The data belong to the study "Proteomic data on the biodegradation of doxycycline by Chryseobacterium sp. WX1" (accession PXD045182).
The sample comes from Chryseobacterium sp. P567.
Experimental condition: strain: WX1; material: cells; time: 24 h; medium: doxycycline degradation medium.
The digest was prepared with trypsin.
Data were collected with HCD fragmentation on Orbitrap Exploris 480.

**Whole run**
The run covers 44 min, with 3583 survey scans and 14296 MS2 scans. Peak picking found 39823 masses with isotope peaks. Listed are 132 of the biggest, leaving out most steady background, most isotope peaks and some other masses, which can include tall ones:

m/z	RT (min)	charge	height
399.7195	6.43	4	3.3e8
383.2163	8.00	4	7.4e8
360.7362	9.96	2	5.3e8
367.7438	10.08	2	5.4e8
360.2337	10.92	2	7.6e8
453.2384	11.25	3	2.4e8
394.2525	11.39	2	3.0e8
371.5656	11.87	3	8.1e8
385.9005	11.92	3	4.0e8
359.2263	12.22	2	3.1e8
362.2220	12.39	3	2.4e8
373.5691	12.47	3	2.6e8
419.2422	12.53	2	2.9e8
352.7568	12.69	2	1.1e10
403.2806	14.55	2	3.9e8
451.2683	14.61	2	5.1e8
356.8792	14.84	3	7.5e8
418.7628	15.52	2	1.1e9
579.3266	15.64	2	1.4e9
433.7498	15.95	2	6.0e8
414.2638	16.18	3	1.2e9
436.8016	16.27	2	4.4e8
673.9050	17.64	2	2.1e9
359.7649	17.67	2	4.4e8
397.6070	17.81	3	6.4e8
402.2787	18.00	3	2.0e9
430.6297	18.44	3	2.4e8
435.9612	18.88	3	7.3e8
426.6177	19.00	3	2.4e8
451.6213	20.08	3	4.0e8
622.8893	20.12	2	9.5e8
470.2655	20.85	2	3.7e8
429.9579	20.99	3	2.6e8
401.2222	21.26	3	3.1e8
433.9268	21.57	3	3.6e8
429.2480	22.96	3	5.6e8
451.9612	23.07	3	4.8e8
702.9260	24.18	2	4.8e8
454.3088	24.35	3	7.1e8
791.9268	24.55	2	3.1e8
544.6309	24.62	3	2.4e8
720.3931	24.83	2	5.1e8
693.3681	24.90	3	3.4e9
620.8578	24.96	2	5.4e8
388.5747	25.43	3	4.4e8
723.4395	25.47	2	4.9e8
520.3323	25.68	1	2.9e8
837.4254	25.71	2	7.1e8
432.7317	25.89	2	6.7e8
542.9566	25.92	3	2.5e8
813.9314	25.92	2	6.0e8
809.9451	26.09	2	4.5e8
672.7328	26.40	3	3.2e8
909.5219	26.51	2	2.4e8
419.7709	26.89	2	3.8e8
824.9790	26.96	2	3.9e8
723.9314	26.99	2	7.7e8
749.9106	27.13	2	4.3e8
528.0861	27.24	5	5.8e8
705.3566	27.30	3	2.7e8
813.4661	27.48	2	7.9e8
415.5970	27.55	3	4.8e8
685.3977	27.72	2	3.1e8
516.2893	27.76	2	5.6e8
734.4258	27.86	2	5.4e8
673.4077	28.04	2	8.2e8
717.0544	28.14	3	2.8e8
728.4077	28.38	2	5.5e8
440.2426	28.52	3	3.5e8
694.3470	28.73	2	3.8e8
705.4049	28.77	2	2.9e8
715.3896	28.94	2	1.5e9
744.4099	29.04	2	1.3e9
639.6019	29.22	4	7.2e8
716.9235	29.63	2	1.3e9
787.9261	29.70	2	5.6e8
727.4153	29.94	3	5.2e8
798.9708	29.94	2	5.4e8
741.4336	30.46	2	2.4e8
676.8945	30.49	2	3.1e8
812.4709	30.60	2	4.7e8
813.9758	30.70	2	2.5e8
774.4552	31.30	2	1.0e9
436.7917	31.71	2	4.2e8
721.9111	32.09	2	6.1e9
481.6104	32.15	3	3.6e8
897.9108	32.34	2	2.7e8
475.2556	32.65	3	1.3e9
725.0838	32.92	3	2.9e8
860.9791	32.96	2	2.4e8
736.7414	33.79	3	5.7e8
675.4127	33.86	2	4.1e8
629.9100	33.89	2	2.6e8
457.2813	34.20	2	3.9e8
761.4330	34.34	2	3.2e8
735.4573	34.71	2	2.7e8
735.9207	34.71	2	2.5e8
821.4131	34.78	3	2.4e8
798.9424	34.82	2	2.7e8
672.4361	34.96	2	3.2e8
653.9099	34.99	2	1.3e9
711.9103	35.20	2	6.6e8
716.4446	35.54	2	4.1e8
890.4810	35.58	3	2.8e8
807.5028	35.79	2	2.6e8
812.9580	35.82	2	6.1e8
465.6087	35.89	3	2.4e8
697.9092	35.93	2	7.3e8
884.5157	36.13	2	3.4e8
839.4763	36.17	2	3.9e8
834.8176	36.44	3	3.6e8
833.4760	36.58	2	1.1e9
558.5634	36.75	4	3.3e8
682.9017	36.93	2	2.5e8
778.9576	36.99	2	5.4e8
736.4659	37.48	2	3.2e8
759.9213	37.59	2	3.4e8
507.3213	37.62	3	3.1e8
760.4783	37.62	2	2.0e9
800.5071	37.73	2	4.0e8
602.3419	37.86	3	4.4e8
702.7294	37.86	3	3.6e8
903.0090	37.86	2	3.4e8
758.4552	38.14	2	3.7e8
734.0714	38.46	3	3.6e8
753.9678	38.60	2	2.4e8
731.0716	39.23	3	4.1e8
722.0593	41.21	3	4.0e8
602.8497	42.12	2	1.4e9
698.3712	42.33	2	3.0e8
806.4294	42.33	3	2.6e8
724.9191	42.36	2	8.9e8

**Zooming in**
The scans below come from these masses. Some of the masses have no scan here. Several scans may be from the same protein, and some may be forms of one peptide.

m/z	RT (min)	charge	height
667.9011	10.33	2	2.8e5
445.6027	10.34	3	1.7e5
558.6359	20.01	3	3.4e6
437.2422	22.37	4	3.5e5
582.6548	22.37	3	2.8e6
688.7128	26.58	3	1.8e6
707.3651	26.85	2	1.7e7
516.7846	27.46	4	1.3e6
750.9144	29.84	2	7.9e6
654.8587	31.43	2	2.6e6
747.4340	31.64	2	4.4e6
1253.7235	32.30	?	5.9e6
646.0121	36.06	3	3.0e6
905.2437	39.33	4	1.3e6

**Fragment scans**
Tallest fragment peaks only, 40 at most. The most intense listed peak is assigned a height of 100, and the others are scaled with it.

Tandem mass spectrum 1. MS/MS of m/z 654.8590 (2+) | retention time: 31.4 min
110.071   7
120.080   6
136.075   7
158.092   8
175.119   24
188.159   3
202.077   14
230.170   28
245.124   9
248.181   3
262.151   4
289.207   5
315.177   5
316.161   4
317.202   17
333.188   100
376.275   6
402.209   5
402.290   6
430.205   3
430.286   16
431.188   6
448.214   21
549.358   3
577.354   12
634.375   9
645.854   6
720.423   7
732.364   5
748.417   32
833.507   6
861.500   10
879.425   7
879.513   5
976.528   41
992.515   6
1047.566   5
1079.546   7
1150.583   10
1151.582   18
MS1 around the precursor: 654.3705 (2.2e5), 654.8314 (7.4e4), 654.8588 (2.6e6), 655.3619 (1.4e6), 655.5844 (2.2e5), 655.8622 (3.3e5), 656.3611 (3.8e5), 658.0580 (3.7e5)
Fragment assignments:
y_1: 175.119
y_2: 262.151
y_3: 333.188
y_4: 448.214
y_7: 732.364
y_8: 879.425
y_9: 992.515
b_1: 317.202
b_2: 430.286
b_3: 577.354
b_4: 634.375
b_5: 748.417
b_6: 861.500
b_7: 976.528
b_8: 1047.566
y_1-NH3: 158.092
y_2-NH3: 245.124
y_3-H2O: 315.177
y_3-NH3: 316.161
y_4-H2O: 430.205
y_4-NH3: 431.188
a_1: 289.207
a_2: 402.290
a_3: 549.358
a_5: 720.423
a_6: 833.507
parent-H2O 2+: 645.854
immonium F: 120.080
tag ion: 230.170
Sequence: (tmt)-SLFGNIN(deam)ASR
Estimated probability: 99%
Runners-up: none
From: Phosphoenolpyruvate carboxylase (EU348_09505, A0A411DM15, Chryseobacterium indologenes)

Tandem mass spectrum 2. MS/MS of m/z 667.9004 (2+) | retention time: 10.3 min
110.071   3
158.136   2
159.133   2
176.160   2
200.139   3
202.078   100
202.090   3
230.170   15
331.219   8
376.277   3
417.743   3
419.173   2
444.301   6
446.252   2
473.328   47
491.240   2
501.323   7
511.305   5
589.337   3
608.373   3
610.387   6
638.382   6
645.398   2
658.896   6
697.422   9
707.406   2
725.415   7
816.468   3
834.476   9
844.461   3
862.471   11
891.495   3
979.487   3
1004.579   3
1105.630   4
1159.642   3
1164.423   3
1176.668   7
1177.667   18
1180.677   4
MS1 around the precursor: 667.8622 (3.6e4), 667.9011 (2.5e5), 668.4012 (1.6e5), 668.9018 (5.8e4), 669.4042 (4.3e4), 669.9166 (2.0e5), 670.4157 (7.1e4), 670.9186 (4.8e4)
Fragment assignments:
y_1: 376.277
y_2: 473.328
y_3: 610.387
y_4: 697.422
y_5: 834.476
y_5 2+: 417.743
y_6: 891.495
y_6 2+: 446.252
y_7: 1004.579
b_1: 331.219
b_2: 444.301
b_3: 501.323
b_4: 638.382
b_5: 725.415
b_6: 862.471
y_5-H2O: 816.468
b_5-H2O: 707.406
b_6-H2O: 844.461
parent-H2O 2+: 658.896
immonium H: 110.071
tag ion: 230.170
Sequence: (tmt)-TLGHSHPK(tmt)
Estimated probability: 99%
Runners-up: none
From: Aspartate aminotransferase family protein (EU348_05490, A0A411DU21, Chryseobacterium indologenes)

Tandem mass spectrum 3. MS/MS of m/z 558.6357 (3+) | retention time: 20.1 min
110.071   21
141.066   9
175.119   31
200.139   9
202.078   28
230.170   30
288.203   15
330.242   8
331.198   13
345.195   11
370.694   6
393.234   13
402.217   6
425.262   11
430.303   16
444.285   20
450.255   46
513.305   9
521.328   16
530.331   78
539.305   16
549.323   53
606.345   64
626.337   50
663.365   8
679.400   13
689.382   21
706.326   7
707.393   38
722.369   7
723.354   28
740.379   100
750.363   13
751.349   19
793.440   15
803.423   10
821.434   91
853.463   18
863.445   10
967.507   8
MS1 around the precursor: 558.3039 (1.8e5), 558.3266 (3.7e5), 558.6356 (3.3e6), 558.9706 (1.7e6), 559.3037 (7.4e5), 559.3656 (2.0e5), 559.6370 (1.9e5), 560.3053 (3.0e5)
Fragment assignments:
y_1: 175.119
y_2: 288.203
y_3: 425.262
y_4: 539.305
y_5: 626.337
y_6: 740.379
y_6 2+: 370.694
y_7: 853.463
y_8: 967.507
b_1: 393.234
b_2: 450.255
b_3: 549.323
b_4: 606.345
b_5: 707.393
b_6: 821.434
y_6-H2O: 722.369
y_6-NH3: 723.354
b_5-H2O: 689.382
b_6-H2O: 803.423
a_3: 521.328
a_5: 679.400
a_6: 793.440
immonium H: 110.071
tag ion: 230.170
Sequence: (tmt)-YGVGTNINSNHLR
Estimated probability: 99%
Runners-up: none
From: Hotdog fold thioesterase (EU348_03820, A0A411DJ00, Chryseobacterium indologenes)

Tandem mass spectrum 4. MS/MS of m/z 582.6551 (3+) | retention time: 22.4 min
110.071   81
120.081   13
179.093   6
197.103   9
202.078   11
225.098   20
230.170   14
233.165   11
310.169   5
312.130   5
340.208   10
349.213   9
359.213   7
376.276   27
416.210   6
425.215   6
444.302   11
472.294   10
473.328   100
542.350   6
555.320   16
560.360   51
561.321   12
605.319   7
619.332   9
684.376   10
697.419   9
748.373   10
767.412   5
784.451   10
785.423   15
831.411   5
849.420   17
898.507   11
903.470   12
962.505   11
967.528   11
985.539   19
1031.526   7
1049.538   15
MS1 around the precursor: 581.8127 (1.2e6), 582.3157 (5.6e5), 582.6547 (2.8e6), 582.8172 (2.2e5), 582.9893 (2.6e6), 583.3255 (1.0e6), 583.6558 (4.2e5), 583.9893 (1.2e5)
Fragment assignments:
y_1: 376.276
y_2: 473.328
y_3: 560.360
y_4: 697.419
y_4 2+: 349.213
y_5: 784.451
b_1: 359.213
b_2: 472.294
b_3: 619.332
b_4: 748.373
b_5: 849.420
b_6: 962.505
b_7: 1049.538
y_3-H2O: 542.350
y_4-H2O 2+: 340.208
b_4-CH4SO: 684.376
b_5-CH4SO: 785.423
b_5-H2O: 831.411
b_6-CH4SO: 898.507
b_7-CH4SO: 985.539
b_7-H2O: 1031.526
a_2: 444.302
parent-CH4SO 3+: 561.321
int(SH-CO): 197.103
int(SH): 225.098
int(SHS): 312.130
int(LSHS): 425.215
immonium H: 110.071
tag ion: 230.170
Sequence: (tmt)-EIM(ox)ETLSHSPK(tmt)
Estimated probability: 99%
Runners-up: none
From: Aspartate aminotransferase family protein (EU348_05490, A0A411DU21, Chryseobacterium indologenes)

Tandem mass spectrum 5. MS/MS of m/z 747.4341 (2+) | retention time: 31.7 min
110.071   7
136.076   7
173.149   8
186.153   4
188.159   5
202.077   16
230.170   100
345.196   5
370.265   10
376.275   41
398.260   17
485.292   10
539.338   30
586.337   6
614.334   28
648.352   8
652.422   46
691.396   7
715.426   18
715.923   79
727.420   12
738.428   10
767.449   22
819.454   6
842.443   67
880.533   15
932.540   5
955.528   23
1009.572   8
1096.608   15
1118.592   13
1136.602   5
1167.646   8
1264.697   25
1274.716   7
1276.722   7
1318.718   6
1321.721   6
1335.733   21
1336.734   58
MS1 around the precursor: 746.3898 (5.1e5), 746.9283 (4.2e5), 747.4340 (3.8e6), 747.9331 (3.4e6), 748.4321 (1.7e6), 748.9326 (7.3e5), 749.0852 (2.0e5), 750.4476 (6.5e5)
Fragment assignments:
y_1: 376.275
y_2: 539.338
y_3: 652.422
y_4: 767.449
y_5: 880.533
y_6: 1009.572
y_7: 1096.608
y_8: 1167.646
b_2: 398.260
b_3: 485.292
b_4: 614.334
b_5: 727.420
b_6: 842.443
b_7: 955.528
b_8: 1118.592
a_2: 370.265
a_4: 586.337
parent-H2O 2+: 738.428
immonium Y: 136.076
tag ion: 230.170
Sequence: (tmt)-PASEIDIYK(tmt)
Estimated probability: 99%
Runners-up: none
From: Glycoside hydrolase family 92 protein (EU348_17800, A0A411DRB9, Chryseobacterium indologenes)

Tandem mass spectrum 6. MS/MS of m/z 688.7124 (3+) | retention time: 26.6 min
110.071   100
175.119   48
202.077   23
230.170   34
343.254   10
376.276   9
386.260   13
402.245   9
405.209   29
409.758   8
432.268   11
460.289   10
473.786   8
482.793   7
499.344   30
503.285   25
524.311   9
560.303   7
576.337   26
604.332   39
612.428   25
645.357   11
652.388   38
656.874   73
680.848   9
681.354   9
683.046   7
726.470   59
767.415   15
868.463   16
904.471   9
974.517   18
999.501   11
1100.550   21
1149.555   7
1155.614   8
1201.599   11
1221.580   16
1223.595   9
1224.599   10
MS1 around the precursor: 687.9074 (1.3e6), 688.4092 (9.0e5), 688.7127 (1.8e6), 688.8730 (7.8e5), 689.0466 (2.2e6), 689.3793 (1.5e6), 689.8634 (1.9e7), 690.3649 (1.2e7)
Fragment assignments:
y_1: 175.119
y_5: 652.388
y_6: 767.415
y_7: 868.463
y_8: 999.501
y_9: 1100.550
y_10: 1201.599
b_2: 386.260
b_3: 499.344
b_4: 612.428
b_5: 726.470
b_6 2+: 432.268
b_7 2+: 482.793
b_7-H2O 2+: 473.786
b_8-H2O 2+: 524.311
immonium H: 110.071
tag ion: 230.170
Sequence: (tmt)-GVLINHTTMTN(deam)NIIHR
Estimated probability: 98%
Runners-up: none
From: Hotdog fold thioesterase (EU348_03820, A0A411DJ00, Chryseobacterium indologenes)

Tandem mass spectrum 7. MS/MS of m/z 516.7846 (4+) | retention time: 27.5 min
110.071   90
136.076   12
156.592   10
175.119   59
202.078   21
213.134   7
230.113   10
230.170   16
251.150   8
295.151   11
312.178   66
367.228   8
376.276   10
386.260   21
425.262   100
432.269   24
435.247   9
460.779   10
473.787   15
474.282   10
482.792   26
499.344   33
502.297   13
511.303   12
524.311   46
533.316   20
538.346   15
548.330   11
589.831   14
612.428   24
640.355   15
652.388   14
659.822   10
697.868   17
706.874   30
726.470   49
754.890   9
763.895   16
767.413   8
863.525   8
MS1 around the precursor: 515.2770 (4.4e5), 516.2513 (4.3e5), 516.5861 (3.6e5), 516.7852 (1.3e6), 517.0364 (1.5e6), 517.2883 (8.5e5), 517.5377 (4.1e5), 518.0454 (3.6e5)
The same neutral mass as scan 6, at another charge. Shared peaks include scan 6's b_3, b_4, b_5, b_6 2+, b_7 2+, y_1, y_5 and y_6.
Fragment assignments:
y_1: 175.119
y_2: 312.178
y_2 2+: 156.592
y_3: 425.262
y_3 2+: 213.134
y_4: 538.346
y_5: 652.388
y_6: 767.413
b_2: 386.260
b_3: 499.344
b_4: 612.428
b_5: 726.470
b_6: 863.525
b_6 2+: 432.269
b_7 2+: 482.792
b_8 2+: 533.316
b_11 2+: 706.874
b_12 2+: 763.895
y_2-NH3: 295.151
b_7-H2O 2+: 473.787
b_7-NH3 2+: 474.282
b_8-H2O 2+: 524.311
b_9-H2O 2+: 589.831
b_10-H2O 2+: 640.355
b_11-H2O 2+: 697.868
b_12-H2O 2+: 754.890
int(IH): 251.150
immonium H: 110.071
tag ion: 230.170
Sequence: (tmt)-GVLINHTTMTN(deam)NIIHR
Estimated probability: 95%
Runners-up: none
From: Hotdog fold thioesterase (EU348_03820, A0A411DJ00, Chryseobacterium indologenes)

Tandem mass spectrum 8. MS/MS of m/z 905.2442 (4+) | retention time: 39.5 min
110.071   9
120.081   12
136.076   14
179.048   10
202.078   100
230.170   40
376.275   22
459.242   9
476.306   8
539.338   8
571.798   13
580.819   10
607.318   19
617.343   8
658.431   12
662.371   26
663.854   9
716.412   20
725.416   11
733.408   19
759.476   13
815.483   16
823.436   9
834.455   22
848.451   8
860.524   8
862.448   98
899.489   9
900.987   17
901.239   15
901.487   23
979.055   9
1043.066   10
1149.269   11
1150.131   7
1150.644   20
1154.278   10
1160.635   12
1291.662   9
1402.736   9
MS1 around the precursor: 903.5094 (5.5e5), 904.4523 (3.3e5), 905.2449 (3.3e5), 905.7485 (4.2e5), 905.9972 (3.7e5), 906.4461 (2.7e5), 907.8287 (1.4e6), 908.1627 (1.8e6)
Fragment assignments:
y_1: 376.275
y_2: 539.338
y_3: 725.416
y_8: 1150.644
y_14 2+: 1043.066
y_15 3+: 733.408
y_16 2+: 1150.131
b_4: 617.343
b_5: 716.412
b_6: 815.483
parent-NH3 4+: 900.987
immonium F: 120.081
immonium Y: 136.076
tag ion: 230.170
parent-NH3 4+ isotope: 901.239
parent-NH3 4+ 2nd isotope: 901.487
Sequence: (tmt)-NTATVVFNNETIELQGQK(tmt)PASGIWYK(tmt) with a sodium ion in place of a proton (+21.982 Da); the site is not settled
Estimated probability: 40%
Runners-up: another sequence or form (confidence 60%)
From: C-type lysozyme inhibitor domain-containing protein (EG352_10270, A0AAD1DWC0, Chryseobacterium indologenes), if the peptide is right

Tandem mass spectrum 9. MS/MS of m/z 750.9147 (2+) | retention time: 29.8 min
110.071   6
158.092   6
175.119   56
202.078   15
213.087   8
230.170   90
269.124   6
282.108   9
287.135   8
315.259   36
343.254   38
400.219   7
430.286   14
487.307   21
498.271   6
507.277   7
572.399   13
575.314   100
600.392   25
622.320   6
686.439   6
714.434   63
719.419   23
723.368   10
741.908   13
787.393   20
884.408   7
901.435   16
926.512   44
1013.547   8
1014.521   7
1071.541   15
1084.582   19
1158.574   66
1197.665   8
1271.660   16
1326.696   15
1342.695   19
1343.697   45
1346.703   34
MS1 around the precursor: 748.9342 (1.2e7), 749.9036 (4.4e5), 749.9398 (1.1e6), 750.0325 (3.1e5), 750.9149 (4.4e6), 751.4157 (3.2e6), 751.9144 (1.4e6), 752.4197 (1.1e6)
Fragment assignments:
y_1: 175.119
y_5: 575.314
y_7: 787.393
y_8: 901.435
y_9: 1014.521
y_10: 1071.541
y_11: 1158.574
b_1: 343.254
b_2: 430.286
b_3: 487.307
b_4: 600.392
b_5: 714.434
b_7: 926.512
b_8: 1013.547
b_9: 1084.582
b_10: 1197.665
y_1-NH3: 158.092
y_2-NH3: 287.135
y_3-NH3: 400.219
y_8-NH3: 884.408
a_1: 315.259
a_4: 572.399
a_5: 686.439
parent-H2O 2+: 741.908
int(PD): 213.087
tag ion: 230.170
Sequence: (tmt)-ISGINPDSALER
Estimated probability: 85%
Runners-up: (tmt)-ISGLNPDSALER (confidence 15%)
From: Nucleoside triphosphate pyrophosphohydrolase (EU348_14105, A0A411DPK4, Chryseobacterium indologenes)

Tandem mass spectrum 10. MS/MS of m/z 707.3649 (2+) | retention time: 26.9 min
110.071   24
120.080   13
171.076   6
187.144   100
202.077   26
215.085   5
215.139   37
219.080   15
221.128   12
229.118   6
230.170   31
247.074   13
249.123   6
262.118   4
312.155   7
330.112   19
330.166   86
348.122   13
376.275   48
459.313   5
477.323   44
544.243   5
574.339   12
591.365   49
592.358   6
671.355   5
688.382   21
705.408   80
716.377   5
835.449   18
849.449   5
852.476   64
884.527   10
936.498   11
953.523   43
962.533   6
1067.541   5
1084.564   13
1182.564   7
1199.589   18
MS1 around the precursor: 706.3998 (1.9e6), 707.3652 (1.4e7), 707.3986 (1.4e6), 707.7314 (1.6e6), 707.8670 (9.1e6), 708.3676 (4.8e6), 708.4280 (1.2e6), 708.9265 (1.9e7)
Fragment assignments:
y_1: 376.275
y_2: 477.323
y_3: 591.365
y_4: 705.408
y_5: 852.476
y_6: 953.523
y_7: 1084.564
y_8: 1199.589
b_2: 215.139
b_3: 330.166
y_2-H2O: 459.313
y_3-NH3: 574.339
y_4-NH3: 688.382
y_5-NH3: 835.449
y_6-NH3: 936.498
y_7-NH3: 1067.541
y_8-NH3: 1182.564
b_3-H2O: 312.155
b_5-H2O: 544.243
a_2: 187.144
int(DM-CO): 219.080
int(TF-CO): 221.128
int(LD): 229.118
int(DM): 247.074
int(TF): 249.123
int(FN): 262.118
int(DMT-H2O): 330.112
int(DMT): 348.122
immonium F: 120.080
tag ion: 230.170
Sequence: TLDMTFNNTK(tmt)
Estimated probability: 99%
Runners-up: none
From: C-type lysozyme inhibitor domain-containing protein (EG352_10270, A0AAD1DWC0, Chryseobacterium indologenes)

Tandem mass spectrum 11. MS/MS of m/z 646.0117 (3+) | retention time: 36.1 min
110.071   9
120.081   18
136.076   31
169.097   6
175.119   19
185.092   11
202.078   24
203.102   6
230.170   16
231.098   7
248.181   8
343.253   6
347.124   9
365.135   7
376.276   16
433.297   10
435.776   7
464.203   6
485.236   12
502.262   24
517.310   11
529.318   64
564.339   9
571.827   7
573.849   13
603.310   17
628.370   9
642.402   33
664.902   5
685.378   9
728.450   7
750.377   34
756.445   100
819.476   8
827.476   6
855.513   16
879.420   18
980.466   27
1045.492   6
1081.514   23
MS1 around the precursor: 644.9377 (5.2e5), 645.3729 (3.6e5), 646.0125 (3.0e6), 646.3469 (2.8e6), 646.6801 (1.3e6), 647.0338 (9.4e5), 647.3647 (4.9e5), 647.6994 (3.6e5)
Fragment assignments:
y_1: 175.119
y_4: 502.262
y_5: 603.310
y_6: 750.377
y_7: 879.420
y_8: 980.466
y_9: 1081.514
b_1: 343.253
b_3: 529.318
b_4: 642.402
b_5: 756.445
b_6: 855.513
y_4-NH3: 485.236
a_5: 728.450
int(TT-H2O): 185.092
int(TT): 203.102
int(TE): 231.098
immonium F: 120.081
tag ion: 230.170
Sequence: (tmt)-LADINVTTEFTPTER
Estimated probability: 99%
Runners-up: none
From: Glycoside hydrolase family 92 protein (EU348_17800, A0A411DRB9, Chryseobacterium indologenes)

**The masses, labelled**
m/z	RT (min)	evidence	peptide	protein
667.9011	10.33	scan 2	(tmt)-TLGHSHPK(tmt)	Aspartate aminotransferase family protein (A0A411DU21)
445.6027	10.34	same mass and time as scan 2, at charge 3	(tmt)-TLGHSHPK(tmt)	Aspartate aminotransferase family protein (A0A411DU21)
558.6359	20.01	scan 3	(tmt)-YGVGTNINSNHLR	Hotdog fold thioesterase (A0A411DJ00)
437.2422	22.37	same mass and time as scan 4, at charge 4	(tmt)-EIM(ox)ETLSHSPK(tmt)	Aspartate aminotransferase family protein (A0A411DU21)
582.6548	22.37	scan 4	(tmt)-EIM(ox)ETLSHSPK(tmt)	Aspartate aminotransferase family protein (A0A411DU21)
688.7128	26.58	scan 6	(tmt)-GVLINHTTMTN(deam)NIIHR	Hotdog fold thioesterase (A0A411DJ00)
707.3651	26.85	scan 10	TLDMTFNNTK(tmt)	C-type lysozyme inhibitor domain-containing protein (A0AAD1DWC0)
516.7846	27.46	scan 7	(tmt)-GVLINHTTMTN(deam)NIIHR	Hotdog fold thioesterase (A0A411DJ00)
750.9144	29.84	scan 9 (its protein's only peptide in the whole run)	(tmt)-ISGINPDSALER	Nucleoside triphosphate pyrophosphohydrolase (A0A411DPK4) (rests on one peptide)
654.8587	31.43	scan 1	(tmt)-SLFGNIN(deam)ASR	Phosphoenolpyruvate carboxylase (A0A411DM15)
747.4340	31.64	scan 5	(tmt)-PASEIDIYK(tmt)	Glycoside hydrolase family 92 protein (A0A411DRB9)
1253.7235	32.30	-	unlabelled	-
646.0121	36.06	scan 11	(tmt)-LADINVTTEFTPTER	Glycoside hydrolase family 92 protein (A0A411DRB9)
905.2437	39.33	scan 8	(tmt)-NTATVVFNNETIELQGQK(tmt)PASGIWYK(tmt) and a sodium ion in place of a proton (+21.982 Da), position not fixed by the fragments (only a guess)	C-type lysozyme inhibitor domain-containing protein (A0AAD1DWC0), if the peptide is right

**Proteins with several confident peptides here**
- Scans 2 and 4: 2 peptides of Aspartate aminotransferase family protein (EU348_05490, A0A411DU21, Chryseobacterium indologenes). These scans cover residues 48-55 and 261-271 of its 391 residues.
- Scans 3, 6 and 7: 2 peptides of Hotdog fold thioesterase (EU348_03820, A0A411DJ00, Chryseobacterium indologenes). These scans cover residues 83-95 and 127-142 of its 142 residues.
- Scans 5 and 11: 2 peptides of Glycoside hydrolase family 92 protein (EU348_17800, A0A411DRB9, Chryseobacterium indologenes). These scans cover residues 132-146 and 485-493 of its 760 residues.